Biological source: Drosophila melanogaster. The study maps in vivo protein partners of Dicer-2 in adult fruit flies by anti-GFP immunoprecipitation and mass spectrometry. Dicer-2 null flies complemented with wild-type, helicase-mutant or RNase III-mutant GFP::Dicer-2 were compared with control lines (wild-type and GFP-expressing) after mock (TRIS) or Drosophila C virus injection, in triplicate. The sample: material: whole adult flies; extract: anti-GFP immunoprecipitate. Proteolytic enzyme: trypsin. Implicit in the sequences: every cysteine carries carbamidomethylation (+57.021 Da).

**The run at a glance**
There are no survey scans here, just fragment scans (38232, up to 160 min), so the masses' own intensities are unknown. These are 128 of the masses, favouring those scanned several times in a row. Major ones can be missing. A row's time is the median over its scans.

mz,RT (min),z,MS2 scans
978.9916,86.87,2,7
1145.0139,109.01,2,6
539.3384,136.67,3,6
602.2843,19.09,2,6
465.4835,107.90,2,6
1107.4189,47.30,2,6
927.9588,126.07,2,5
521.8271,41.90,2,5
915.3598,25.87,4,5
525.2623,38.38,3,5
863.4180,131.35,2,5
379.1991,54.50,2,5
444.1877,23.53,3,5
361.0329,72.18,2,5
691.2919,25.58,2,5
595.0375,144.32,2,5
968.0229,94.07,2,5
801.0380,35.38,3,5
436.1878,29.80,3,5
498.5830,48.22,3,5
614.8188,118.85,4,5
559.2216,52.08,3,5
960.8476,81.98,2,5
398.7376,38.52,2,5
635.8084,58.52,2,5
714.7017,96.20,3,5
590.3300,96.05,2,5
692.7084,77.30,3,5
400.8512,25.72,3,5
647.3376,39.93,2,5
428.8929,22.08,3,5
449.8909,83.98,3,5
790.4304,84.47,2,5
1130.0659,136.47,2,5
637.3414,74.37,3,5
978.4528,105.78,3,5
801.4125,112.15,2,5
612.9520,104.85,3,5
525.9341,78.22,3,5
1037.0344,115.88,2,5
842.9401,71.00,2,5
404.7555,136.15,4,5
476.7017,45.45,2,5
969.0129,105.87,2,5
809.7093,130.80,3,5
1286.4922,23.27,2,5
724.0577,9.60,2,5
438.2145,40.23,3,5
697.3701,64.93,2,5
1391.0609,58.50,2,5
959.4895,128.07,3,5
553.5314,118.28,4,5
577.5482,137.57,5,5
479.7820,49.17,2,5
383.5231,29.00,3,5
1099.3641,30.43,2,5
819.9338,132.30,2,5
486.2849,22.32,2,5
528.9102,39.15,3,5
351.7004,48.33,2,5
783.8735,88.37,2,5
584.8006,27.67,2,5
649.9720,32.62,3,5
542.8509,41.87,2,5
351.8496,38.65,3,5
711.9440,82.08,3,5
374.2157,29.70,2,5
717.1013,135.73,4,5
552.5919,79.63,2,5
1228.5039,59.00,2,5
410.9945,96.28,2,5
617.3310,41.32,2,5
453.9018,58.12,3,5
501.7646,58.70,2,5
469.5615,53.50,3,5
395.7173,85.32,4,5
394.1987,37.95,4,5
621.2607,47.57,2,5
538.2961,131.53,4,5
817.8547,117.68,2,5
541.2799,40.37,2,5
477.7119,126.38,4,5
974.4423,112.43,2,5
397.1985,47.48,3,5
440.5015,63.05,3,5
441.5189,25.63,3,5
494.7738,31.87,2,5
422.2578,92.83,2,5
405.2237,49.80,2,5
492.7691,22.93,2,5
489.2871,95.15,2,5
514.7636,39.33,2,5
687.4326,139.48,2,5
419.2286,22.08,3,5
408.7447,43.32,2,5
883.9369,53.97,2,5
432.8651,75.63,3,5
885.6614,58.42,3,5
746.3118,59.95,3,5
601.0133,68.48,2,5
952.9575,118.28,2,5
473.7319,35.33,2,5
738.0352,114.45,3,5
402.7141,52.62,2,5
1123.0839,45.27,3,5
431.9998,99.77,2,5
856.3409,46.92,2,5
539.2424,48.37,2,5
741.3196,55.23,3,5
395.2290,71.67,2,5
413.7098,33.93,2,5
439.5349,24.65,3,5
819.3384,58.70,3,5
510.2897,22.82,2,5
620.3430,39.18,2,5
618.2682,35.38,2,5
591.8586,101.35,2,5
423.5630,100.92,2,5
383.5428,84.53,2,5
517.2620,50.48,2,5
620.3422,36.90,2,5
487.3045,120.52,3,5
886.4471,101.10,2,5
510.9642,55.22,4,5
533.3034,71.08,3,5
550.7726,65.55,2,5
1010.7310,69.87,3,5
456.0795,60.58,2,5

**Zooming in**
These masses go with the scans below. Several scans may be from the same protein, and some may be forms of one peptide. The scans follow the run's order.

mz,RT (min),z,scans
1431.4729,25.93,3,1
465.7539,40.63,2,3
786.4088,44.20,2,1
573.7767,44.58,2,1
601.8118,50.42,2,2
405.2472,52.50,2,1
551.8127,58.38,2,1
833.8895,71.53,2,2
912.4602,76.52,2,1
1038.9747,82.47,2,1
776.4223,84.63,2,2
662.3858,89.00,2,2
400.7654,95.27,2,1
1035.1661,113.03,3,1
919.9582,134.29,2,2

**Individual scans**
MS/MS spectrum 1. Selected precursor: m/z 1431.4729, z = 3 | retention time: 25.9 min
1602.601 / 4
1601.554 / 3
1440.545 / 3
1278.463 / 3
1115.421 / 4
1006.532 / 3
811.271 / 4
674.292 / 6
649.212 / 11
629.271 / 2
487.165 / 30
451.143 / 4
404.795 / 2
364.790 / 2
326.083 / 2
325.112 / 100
Marked peaks: -
Candidates, best first: unassigned

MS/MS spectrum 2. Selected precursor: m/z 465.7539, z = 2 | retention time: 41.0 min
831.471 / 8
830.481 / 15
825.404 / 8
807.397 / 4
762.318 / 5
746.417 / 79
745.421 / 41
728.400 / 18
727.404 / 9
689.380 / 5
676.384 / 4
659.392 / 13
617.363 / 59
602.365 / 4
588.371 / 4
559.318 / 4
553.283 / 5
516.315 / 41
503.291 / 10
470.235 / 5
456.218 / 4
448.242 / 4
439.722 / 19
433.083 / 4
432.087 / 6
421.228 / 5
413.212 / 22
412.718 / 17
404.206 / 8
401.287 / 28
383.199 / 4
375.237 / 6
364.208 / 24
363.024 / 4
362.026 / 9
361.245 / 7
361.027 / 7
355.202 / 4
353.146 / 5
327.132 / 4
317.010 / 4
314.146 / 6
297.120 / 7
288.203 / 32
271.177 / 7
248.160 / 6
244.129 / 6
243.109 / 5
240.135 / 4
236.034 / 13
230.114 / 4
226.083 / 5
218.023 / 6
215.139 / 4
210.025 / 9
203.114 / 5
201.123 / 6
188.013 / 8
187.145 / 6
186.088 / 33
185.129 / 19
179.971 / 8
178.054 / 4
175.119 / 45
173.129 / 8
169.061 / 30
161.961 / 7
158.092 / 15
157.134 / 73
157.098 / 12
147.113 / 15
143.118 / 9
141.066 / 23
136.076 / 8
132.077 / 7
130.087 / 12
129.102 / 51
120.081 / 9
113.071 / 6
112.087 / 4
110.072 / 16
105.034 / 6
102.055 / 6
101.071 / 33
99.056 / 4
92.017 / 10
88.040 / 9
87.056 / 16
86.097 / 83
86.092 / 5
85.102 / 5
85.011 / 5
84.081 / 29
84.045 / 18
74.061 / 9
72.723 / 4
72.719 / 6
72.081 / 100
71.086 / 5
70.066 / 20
Marked peaks: 74.061 is imm T, 84.045 is imm Q-NH3, 86.097 is imm L/I, 87.056 is imm N, 88.040 is imm D, 101.071 is imm Q, 112.087 is imm R-NH3, 158.092 is a2, 169.061 is b2-NH3, 175.119 is y1, 186.088 is b2, 271.177 is y2-NH3, 288.203 is y2, 297.120 is b3-NH3, 314.146 is b3, 364.208 is y6-H2O^2, 401.287 is y3, 421.228 is y7-H2O^2, 516.315 is y4, 617.363 is y5, 727.404 is y6-H2O, 728.400 is y6-NH3, 745.421 is y6
Candidates, best first:
1) ANQTDIIR: very high, 99%
From: Ankyrin 2, isoform U (Ank2, M9MRX4)

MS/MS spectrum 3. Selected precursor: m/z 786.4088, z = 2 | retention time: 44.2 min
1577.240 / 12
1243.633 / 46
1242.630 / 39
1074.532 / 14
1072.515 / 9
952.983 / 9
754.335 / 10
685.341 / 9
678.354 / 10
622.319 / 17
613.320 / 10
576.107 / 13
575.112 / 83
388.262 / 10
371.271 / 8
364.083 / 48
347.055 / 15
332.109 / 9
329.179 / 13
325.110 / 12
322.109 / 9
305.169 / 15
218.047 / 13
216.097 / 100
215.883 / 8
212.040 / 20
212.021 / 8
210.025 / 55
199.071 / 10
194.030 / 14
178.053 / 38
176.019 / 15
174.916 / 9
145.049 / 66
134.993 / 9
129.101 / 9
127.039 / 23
Marked peaks: 129.101 is y1-H2O, 199.071 is b2-NH3, 216.097 is b2, 329.179 is b3, 613.320 is y5, 678.354 is y13^2, 685.341 is b7, 1074.532 is y10, 1242.630 is y12, 1243.633 is y12 isotope
Candidates, best first:
1) SQLPATSTTATVHEK isolated at M+1: high, 85%
From: Ankyrin 2, isoform U (Ank2, M9MRX4)

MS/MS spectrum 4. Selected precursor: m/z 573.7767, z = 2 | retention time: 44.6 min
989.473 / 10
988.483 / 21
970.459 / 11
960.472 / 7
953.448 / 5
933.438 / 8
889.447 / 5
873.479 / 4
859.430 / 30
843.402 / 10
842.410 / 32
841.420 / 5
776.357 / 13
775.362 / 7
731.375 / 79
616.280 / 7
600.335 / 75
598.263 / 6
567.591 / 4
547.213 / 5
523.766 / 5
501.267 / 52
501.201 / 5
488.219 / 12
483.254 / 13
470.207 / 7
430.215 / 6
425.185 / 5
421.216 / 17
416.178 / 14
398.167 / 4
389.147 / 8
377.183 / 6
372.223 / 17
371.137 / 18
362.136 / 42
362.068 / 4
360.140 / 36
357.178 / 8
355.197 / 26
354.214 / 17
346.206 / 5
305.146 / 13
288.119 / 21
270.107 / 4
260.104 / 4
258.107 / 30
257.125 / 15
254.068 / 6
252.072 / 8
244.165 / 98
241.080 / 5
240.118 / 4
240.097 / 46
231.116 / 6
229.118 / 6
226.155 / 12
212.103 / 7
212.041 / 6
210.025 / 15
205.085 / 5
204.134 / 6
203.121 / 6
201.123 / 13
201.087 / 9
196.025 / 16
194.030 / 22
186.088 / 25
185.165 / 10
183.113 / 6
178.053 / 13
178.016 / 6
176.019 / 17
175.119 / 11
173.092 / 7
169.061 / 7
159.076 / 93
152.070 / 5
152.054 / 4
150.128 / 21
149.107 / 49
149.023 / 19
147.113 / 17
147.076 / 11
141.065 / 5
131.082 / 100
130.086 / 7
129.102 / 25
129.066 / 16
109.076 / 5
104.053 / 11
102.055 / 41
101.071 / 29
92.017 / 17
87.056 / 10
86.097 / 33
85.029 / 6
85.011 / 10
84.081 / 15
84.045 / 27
Marked peaks: 84.045 is imm E-H2O, 84.081 is imm K-NH3, 101.071 is imm Q, 102.055 is imm E, 104.053 is imm M, 129.102 is y1-H2O, 130.086 is y1-NH3, 131.082 is a2, 141.065 is b2-H2O, 147.113 is y1, 159.076 is b2, 173.092 is internal-AE-CO, 201.087 is internal-AE, 201.123 is internal-VE-CO, 203.121 is internal-MV-CO, 226.155 is y2-H2O, 229.118 is internal-VE, 231.116 is internal-MV, 240.097 is internal-EQ-H2O, 244.165 is y2, 258.107 is internal-EQ, 270.107 is b3-H2O, 288.119 is b3, 354.214 is y3-H2O, 355.197 is y3-NH3, 357.178 is internal-VEQ, 371.137 is internal-EQM-H2O, 372.223 is y3, 389.147 is internal-EQM, 398.167 is b4-H2O, 416.178 is b4, 421.216 is y7-H2O^2, 483.254 is y4-H2O, 488.219 is internal-EQMV, 501.267 is y4, 547.213 is b5, 600.335 is y5, 731.375 is y6, 841.420 is y7-H2O, 842.410 is y7-NH3, 859.430 is y7, 970.459 is y8-H2O, 988.483 is y8
Candidates, best first:
1) SAEQMVEQPK: very high, 99%
From: Ankyrin 2, isoform U (Ank2, M9MRX4)

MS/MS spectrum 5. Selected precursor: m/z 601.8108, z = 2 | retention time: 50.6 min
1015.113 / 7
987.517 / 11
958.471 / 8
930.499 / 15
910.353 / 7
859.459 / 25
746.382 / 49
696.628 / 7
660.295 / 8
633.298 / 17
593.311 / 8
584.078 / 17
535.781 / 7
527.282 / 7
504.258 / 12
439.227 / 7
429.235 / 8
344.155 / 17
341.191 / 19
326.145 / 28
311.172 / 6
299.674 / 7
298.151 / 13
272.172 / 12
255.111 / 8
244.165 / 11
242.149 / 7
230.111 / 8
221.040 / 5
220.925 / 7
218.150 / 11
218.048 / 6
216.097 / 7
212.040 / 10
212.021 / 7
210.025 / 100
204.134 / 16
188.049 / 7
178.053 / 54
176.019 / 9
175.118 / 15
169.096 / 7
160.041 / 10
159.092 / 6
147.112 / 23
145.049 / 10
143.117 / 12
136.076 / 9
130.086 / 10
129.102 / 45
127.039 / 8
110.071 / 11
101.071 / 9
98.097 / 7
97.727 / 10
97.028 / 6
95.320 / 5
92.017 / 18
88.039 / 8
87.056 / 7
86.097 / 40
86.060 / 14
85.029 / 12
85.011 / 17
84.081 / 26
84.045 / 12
Marked peaks: 84.045 is imm E-H2O, 84.081 is imm K-NH3, 86.097 is imm L/I, 87.056 is a2, 110.071 is imm H, 129.102 is y1-H2O, 130.086 is y1-NH3, 136.076 is imm Y, 147.112 is y1, 204.134 is y2, 216.097 is b3, 230.111 is internal-TGA, 242.149 is internal-GAI, 255.111 is b4-H2O, 326.145 is b5-H2O, 341.191 is y3, 344.155 is b5, 439.227 is b6-H2O, 504.258 is y4, 535.781 is y10-H2O^2, 633.298 is y5, 746.382 is y6, 859.459 is y7, 930.499 is y8, 987.517 is y9
Candidates, best first:
1) GGTGAIIEYHGK: very high, 99%
From: Aconitate hydratase, mitochondrial (mAcon1, Q9VIE8)

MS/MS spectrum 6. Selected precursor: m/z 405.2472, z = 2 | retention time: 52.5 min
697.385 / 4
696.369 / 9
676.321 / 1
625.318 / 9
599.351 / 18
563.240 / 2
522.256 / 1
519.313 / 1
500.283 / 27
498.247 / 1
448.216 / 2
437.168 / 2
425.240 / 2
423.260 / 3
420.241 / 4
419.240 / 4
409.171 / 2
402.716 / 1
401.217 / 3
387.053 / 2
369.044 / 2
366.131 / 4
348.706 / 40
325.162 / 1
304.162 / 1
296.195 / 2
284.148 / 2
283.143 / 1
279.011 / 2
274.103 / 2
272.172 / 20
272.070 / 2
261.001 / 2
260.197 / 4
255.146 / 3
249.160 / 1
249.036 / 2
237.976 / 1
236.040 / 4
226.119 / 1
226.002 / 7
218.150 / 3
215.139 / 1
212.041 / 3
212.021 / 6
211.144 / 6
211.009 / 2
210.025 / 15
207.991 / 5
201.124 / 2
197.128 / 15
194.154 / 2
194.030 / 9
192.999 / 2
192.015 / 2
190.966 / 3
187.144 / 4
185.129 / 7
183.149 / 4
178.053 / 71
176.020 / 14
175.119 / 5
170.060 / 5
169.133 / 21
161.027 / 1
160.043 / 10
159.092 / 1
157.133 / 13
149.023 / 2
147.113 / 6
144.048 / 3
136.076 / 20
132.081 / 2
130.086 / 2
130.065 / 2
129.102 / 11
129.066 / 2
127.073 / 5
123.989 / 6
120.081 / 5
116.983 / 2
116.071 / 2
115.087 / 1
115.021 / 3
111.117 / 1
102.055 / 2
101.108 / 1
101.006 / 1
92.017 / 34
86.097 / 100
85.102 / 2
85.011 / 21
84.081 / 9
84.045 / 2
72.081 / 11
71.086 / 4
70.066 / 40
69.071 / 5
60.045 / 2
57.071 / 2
Marked peaks: 70.066 is imm P, 72.081 is imm V, 84.045 is imm E-H2O, 86.097 is imm L/I, 102.055 is imm E, 175.119 is y1, 183.149 is a2, 211.144 is b2, 255.146 is y2-NH3, 272.172 is y2, 296.195 is internal-PVV, 348.706 is y6^2, 401.217 is y3, 425.240 is internal-PVVE, 500.283 is y4, 599.351 is y5
Candidates, best first:
1) IPVVEPR: high, 95%
From: Ankyrin 2, isoform U (Ank2, M9MRX4)

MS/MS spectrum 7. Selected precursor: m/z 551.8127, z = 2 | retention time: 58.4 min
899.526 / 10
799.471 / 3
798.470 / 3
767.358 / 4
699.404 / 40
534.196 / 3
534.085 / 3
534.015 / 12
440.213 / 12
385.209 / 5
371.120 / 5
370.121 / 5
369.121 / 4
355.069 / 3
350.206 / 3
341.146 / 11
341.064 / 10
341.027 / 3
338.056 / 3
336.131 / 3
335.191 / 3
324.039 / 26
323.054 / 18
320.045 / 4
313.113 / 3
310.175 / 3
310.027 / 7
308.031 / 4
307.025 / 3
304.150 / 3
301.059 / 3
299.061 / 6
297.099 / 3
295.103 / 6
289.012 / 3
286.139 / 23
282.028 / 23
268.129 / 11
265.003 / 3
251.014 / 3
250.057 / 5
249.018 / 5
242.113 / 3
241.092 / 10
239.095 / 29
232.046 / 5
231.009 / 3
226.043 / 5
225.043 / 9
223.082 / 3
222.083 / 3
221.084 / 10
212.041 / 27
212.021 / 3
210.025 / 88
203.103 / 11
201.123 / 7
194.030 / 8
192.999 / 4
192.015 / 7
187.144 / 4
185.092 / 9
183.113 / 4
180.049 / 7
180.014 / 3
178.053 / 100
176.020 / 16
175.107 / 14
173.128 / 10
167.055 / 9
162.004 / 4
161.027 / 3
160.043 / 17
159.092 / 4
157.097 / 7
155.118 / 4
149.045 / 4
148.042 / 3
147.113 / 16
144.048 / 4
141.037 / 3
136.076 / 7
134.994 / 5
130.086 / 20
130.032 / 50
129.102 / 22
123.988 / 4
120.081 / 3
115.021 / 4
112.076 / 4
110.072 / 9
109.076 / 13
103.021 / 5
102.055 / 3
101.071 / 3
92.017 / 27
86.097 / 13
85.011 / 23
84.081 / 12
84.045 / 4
Marked peaks: 84.045 is imm Q-NH3, 84.081 is imm K-NH3, 86.097 is imm L/I, 101.071 is imm Q, 129.102 is y1-H2O, 130.086 is y1-NH3, 147.113 is y1, 175.107 is a2, 185.092 is b2-H2O, 203.103 is b2, 286.139 is b3-H2O, 304.150 is b3, 350.206 is y6^2, 385.209 is b4-H2O, 699.404 is y6, 798.470 is y7, 799.471 is y7 isotope, 899.526 is y8
Candidates, best first:
1) TTTVPDQVIK isolated at M+1: low, 60%
From: Ankyrin 2, isoform U (Ank2, M9MRX4), if the peptide is right

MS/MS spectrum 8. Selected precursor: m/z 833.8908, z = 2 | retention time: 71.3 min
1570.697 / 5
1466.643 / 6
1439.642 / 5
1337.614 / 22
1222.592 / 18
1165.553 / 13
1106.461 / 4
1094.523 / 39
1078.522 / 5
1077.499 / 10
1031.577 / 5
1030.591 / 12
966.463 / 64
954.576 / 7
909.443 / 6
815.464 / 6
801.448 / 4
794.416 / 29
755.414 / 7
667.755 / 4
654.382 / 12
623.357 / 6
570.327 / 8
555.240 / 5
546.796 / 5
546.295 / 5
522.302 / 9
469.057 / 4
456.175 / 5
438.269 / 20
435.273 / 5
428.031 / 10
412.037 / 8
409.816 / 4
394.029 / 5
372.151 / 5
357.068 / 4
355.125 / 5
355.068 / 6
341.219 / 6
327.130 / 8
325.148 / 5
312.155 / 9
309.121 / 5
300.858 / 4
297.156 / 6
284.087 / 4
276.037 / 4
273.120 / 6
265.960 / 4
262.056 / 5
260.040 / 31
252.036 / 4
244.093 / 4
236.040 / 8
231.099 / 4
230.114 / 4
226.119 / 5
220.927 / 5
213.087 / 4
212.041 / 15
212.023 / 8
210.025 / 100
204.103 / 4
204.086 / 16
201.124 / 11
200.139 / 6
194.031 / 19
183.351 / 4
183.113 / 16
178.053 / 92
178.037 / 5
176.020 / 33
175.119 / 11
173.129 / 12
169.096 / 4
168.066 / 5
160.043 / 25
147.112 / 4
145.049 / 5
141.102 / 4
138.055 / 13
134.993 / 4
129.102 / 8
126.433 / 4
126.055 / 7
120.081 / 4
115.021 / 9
Marked peaks: 120.081 is imm F, 173.129 is a2, 175.119 is y1, 183.113 is b2-H2O, 201.124 is b2, 244.093 is internal-N[+0.9840]GA, 273.120 is internal-GNT, 312.155 is b3-H2O, 372.151 is internal-N[+0.9840]GAQ, 435.273 is y3, 522.302 is y4, 555.240 is b6-H2O, 623.357 is y5, 794.416 is y7, 909.443 is y8, 966.463 is y9, 1077.499 is y10-NH3, 1094.523 is y10, 1165.553 is y11, 1222.592 is y12, 1337.614 is y13, 1466.643 is y14
Candidates, best first:
1) VTEN[+0.9840]GAQGDGNTSFLR: high, 90%
From: Ankyrin 2, isoform U (Ank2, M9MRX4)

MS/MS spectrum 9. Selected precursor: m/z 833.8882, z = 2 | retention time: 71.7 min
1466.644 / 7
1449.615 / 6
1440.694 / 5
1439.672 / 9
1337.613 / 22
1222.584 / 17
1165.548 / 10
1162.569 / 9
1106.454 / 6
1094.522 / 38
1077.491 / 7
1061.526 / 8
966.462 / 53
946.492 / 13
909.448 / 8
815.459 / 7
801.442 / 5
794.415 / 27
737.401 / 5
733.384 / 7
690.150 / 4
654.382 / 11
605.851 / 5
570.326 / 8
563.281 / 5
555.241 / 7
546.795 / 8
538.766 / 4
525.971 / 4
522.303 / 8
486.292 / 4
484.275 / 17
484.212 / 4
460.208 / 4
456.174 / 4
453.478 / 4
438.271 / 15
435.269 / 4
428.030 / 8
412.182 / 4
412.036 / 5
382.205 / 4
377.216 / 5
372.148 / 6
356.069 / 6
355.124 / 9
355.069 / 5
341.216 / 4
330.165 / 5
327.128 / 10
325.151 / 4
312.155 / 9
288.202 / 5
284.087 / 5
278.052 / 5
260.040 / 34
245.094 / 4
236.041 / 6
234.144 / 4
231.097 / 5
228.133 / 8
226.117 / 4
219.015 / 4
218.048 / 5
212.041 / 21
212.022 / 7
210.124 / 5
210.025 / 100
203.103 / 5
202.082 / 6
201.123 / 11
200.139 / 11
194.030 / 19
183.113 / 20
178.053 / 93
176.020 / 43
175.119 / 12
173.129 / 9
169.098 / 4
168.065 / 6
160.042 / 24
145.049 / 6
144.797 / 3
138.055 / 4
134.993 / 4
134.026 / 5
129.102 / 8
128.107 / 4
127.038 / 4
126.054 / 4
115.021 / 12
The same precursor as scan 8 and at about the same time. The peaks in common include scan 8's y7, y8, y9, y10, y11, y12, y13 and y14.
Marked peaks: 173.129 is a2, 175.119 is y1, 183.113 is b2-H2O, 201.123 is b2, 288.202 is y2, 312.155 is b3-H2O, 330.165 is b3, 372.148 is internal-N[+0.9840]GAQ, 435.269 is y3, 484.212 is b5-H2O, 522.303 is y4, 538.766 is y10-H2O^2, 555.241 is b6-H2O, 737.401 is y6, 794.415 is y7, 909.448 is y8, 966.462 is y9, 1077.491 is y10-NH3, 1094.522 is y10, 1165.548 is y11, 1222.584 is y12, 1337.613 is y13, 1449.615 is y14-NH3, 1466.644 is y14
Candidates, best first:
1) VTEN[+0.9840]GAQGDGNTSFLR: high, 90%
From: Ankyrin 2, isoform U (Ank2, M9MRX4)

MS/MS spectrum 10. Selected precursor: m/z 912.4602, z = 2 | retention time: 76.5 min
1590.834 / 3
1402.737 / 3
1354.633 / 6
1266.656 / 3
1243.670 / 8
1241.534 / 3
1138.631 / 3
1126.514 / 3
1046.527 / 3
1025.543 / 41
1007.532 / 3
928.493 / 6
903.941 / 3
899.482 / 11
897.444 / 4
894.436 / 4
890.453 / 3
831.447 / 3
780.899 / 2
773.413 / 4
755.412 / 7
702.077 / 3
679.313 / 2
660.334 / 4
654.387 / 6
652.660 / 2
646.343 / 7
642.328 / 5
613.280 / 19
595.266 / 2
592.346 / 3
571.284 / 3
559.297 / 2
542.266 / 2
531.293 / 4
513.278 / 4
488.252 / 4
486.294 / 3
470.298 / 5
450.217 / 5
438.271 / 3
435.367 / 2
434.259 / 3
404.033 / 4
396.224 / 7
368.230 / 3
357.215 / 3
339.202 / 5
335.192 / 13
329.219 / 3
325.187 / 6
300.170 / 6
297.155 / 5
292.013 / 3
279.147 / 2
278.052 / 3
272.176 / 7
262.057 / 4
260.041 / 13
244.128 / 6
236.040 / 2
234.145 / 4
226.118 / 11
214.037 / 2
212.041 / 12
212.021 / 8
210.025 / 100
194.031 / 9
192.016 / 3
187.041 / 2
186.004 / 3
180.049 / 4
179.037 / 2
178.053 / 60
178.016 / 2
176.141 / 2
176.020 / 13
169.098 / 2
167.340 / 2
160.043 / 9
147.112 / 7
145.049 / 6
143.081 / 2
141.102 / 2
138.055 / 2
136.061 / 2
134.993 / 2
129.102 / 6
Marked peaks: 129.102 is y1-H2O, 143.081 is b2, 147.112 is y1, 226.118 is b3-H2O, 234.145 is y2, 244.128 is b3, 329.219 is a4, 335.192 is y3, 339.202 is b4-H2O, 357.215 is b4, 434.259 is y4, 470.298 is b5, 646.343 is y6, 897.444 is y8, 903.941 is prec-NH3^2, 1046.527 is b10-H2O, 1126.514 is y10, 1241.534 is y11, 1354.633 is y12
Candidates, best first:
1) AATLLLDNDHNPDVTSK: high, 90%
From: Ankyrin 2, isoform U (Ank2, M9MRX4)

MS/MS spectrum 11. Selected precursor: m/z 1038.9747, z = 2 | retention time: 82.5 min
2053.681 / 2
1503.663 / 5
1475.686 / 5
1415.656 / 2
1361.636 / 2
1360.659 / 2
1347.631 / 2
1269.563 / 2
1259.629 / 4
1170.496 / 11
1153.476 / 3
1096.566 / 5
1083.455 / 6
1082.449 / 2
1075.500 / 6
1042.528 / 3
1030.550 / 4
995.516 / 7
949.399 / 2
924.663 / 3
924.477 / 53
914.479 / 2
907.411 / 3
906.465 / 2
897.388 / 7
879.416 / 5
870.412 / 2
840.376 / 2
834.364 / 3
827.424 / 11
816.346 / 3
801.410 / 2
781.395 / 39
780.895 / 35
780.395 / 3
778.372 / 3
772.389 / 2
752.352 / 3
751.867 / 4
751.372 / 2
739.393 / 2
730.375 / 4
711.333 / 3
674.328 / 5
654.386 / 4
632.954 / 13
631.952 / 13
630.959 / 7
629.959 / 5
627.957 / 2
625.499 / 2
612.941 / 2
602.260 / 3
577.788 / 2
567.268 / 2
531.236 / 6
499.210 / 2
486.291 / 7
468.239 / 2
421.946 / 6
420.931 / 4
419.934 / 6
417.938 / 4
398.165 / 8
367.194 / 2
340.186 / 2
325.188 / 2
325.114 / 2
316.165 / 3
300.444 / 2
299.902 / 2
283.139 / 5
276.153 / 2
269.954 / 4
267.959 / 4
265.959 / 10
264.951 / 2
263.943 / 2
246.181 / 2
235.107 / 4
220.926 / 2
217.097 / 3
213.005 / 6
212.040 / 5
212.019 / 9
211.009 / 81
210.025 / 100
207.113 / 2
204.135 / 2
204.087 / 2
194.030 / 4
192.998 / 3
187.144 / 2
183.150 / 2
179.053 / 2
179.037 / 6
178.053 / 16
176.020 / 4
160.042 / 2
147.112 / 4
Marked peaks: 147.112 is y1, 246.181 is y2, 602.260 is b6, 730.375 is y7, 827.424 is y8, 870.412 is y17-H2O^2, 879.416 is y17^2, 906.465 is y9-H2O, 924.477 is y9, 995.516 is y10, 1082.449 is b10, 1096.566 is y11, 1153.476 is b11, 1259.629 is y12, 1360.659 is y13, 1475.686 is y14
Candidates, best first:
1) GFDPGQDTYTAPPPSGENVK: very high, 99%
From: Aconitate hydratase, mitochondrial (mAcon1, Q9VIE8)

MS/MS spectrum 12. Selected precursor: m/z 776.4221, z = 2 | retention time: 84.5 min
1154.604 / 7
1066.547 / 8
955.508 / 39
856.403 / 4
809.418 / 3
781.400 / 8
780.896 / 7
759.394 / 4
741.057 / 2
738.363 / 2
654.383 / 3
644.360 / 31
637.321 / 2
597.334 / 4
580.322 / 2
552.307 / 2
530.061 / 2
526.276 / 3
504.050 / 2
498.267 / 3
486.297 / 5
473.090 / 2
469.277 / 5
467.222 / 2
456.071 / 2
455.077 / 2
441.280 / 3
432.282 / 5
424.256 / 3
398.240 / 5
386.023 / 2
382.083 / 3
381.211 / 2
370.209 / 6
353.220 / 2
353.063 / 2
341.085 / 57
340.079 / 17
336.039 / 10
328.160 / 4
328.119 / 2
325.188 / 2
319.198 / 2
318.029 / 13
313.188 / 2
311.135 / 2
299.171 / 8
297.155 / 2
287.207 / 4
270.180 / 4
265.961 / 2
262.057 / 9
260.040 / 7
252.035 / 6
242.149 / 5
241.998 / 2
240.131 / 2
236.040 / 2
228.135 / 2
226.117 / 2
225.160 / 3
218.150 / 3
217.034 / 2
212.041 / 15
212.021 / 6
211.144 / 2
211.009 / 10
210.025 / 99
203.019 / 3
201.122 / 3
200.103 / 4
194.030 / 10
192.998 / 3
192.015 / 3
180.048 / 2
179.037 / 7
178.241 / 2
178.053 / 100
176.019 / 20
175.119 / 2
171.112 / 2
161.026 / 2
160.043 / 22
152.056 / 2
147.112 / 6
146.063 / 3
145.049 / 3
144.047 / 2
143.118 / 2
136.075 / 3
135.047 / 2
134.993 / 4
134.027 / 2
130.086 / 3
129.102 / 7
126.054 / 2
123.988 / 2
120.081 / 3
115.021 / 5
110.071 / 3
Marked peaks: 129.102 is a2, 130.086 is y1-NH3, 147.112 is y1, 201.122 is y2-NH3, 218.150 is y2, 270.180 is b3, 319.198 is y3, 381.211 is b4-NH3, 398.240 is b4, 432.282 is y4, 441.280 is a5, 469.277 is b5, 597.334 is b6, 644.360 is y6, 759.394 is y7, 955.508 is y9, 1066.547 is y10-NH3, 1154.604 is y11
Candidates, best first:
1) VGLQAQPVDPDLTAK: very high, 99%
From: Ankyrin 2, isoform U (Ank2, M9MRX4)

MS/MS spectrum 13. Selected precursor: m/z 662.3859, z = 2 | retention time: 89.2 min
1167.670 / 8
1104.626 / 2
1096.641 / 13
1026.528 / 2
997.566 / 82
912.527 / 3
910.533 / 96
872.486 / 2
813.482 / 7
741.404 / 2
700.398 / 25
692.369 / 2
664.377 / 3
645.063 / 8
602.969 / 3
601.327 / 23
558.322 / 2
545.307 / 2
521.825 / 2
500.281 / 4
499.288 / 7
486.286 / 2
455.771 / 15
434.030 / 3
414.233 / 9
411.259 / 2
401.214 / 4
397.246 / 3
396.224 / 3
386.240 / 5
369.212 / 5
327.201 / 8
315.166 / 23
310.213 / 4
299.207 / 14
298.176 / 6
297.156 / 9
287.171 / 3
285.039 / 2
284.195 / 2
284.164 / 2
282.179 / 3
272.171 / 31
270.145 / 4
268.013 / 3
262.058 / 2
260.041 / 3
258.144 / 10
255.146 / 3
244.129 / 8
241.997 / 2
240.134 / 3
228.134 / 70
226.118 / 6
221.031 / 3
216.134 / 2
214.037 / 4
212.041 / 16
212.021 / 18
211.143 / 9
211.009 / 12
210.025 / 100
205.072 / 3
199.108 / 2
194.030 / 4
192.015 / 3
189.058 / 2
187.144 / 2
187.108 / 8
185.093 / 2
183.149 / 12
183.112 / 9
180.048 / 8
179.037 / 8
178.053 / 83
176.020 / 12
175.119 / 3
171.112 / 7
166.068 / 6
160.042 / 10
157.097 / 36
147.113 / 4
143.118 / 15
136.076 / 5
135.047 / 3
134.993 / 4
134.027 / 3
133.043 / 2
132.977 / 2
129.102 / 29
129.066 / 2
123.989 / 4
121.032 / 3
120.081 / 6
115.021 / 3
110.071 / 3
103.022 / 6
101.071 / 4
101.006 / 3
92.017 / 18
Marked peaks: 129.102 is a2, 143.118 is internal-VA-CO, 157.097 is b2, 171.112 is internal-VA, 175.119 is y1, 183.149 is internal-PI-CO, 185.093 is internal-SP, 187.108 is internal-VS, 211.143 is internal-PI, 228.134 is b3, 240.134 is internal-AVS-H2O, 255.146 is y2-NH3, 258.144 is internal-AVS, 272.171 is y2, 298.176 is internal-SPI, 299.207 is a4, 310.213 is internal-PIV, 327.201 is b4, 386.240 is a5, 396.224 is b5-H2O, 397.246 is internal-VSPI, 401.214 is y3, 411.259 is internal-PIVT, 414.233 is b5, 455.771 is y8^2, 499.288 is y9^2, 500.281 is y4, 601.327 is y5, 700.398 is y6, 813.482 is y7, 910.533 is y8, 997.566 is y9, 1096.641 is y10, 1167.670 is y11
Candidates, best first:
1) GVAVSPIVTVEPR: very high, 99%
From: Ankyrin 2, isoform U (Ank2, M9MRX4)

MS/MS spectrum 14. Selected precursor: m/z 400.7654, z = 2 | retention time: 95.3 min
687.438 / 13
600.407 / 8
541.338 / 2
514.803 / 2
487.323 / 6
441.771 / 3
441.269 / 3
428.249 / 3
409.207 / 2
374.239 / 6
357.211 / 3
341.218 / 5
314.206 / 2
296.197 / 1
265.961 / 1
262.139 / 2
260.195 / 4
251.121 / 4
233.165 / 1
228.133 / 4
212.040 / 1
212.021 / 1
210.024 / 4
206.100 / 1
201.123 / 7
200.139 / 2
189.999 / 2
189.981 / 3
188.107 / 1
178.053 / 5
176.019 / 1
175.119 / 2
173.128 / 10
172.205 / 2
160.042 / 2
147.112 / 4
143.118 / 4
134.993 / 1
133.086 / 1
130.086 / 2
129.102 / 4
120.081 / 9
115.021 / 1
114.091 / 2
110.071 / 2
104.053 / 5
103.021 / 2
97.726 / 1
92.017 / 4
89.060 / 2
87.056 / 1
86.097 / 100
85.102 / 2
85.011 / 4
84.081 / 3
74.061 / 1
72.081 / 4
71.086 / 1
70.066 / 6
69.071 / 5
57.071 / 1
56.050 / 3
Marked peaks: 84.081 is imm K-NH3, 86.097 is imm L/I, 87.056 is imm N, 129.102 is y1-H2O, 130.086 is y1-NH3, 147.112 is y1, 173.128 is a2, 200.139 is internal-LN-CO, 201.123 is b2, 228.133 is internal-LN, 260.195 is y2, 296.197 is b3-H2O, 314.206 is b3, 341.218 is internal-LLN, 357.211 is y3-NH3, 374.239 is y3, 428.249 is internal-SLLN, 487.323 is y4, 541.338 is b5, 600.407 is y5, 687.438 is y6
Candidates, best first:
1) ISLLNLK: very high, 99%
From: Aconitate hydratase, mitochondrial (mAcon1, Q9VIE8)

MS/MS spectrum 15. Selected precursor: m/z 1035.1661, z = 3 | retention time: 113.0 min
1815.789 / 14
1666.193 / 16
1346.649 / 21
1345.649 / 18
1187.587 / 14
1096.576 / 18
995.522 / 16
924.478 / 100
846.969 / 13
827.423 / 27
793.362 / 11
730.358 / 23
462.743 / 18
Marked peaks: 462.743 is y9^2, 793.362 is y15-H2O^2, 827.423 is y8, 924.478 is y9, 995.522 is y10, 1096.576 is y11, 1345.649 is b13, 1346.649 is b13 isotope
Candidates, best first:
1) APFGDELPAKGFDPGQDTYTAPPPSGENVK isolated at M+1: low, 60%
From: Aconitate hydratase, mitochondrial (mAcon1, Q9VIE8), if the peptide is right

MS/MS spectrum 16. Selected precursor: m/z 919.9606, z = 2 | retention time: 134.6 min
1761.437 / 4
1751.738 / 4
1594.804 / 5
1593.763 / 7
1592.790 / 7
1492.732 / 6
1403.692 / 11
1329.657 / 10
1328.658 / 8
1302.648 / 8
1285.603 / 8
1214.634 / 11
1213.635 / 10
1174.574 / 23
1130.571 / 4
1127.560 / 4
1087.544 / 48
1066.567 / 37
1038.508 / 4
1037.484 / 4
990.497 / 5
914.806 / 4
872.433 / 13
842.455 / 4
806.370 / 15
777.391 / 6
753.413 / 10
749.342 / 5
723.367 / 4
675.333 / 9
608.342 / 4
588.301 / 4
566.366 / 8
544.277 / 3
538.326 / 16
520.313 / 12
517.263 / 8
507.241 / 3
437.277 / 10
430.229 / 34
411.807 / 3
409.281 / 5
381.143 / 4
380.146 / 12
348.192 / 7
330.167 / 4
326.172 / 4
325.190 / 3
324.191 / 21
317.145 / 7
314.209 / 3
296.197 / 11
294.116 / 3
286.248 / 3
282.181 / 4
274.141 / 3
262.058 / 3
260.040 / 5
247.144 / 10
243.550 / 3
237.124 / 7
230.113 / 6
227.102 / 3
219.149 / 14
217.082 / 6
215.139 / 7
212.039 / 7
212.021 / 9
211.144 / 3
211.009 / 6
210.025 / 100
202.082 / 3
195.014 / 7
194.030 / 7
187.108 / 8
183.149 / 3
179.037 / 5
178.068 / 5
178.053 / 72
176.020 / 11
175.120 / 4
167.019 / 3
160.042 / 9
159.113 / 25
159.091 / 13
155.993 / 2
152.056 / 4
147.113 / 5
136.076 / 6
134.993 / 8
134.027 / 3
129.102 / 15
Marked peaks: 136.076 is imm Y, 175.120 is y1, 219.149 is a2, 247.144 is b2, 348.192 is b3, 1066.567 is y9, 1213.635 is y10, 1214.634 is y10 isotope, 1328.658 is y11, 1329.657 is y11 isotope, 1592.790 is y13
Candidates, best first:
1) FVTYDFPQYFAVVSR: high, 90%
From: Ankyrin 2, isoform U (Ank2, M9MRX4)

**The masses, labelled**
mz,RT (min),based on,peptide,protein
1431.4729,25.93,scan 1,no label,-
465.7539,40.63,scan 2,ANQTDIIR,Ank2
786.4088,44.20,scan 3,SQLPATSTTATVHEK isolated at M+1,Ank2
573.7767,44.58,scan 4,SAEQMVEQPK,Ank2
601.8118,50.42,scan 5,GGTGAIIEYHGK,mAcon1
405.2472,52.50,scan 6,IPVVEPR,Ank2
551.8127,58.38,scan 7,TTTVPDQVIK isolated at M+1 (uncertain),"Ank2, if the peptide is right"
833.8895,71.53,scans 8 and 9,VTEN[+0.9840]GAQGDGNTSFLR,Ank2
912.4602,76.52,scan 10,AATLLLDNDHNPDVTSK,Ank2
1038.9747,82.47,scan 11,GFDPGQDTYTAPPPSGENVK,mAcon1
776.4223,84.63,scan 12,VGLQAQPVDPDLTAK,Ank2
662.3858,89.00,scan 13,GVAVSPIVTVEPR,Ank2
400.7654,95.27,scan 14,ISLLNLK,mAcon1
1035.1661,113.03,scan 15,APFGDELPAKGFDPGQDTYTAPPPSGENVK isolated at M+1 (uncertain),"mAcon1, if the peptide is right"
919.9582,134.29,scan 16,FVTYDFPQYFAVVSR,Ank2

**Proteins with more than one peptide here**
- Scans 2, 3, 4, 6, 8, 9, 10, 12, 13 and 16: 9 peptides of Ankyrin 2, isoform U (Ank2, M9MRX4). These scans cover residues 2-17, 187-203, 446-453, 1071-1085, 1123-1137, 1142-1154, 1723-1737, 2129-2135 and 2193-2202 of its 13559 residues. Scan 7 may belong here too.
- Scans 5, 11 and 14: 3 peptides of Aconitate hydratase, mitochondrial (mAcon1, Q9VIE8). These scans cover residues 266-277, 544-563 and 732-738 of its 787 residues. Scan 15 may belong here too.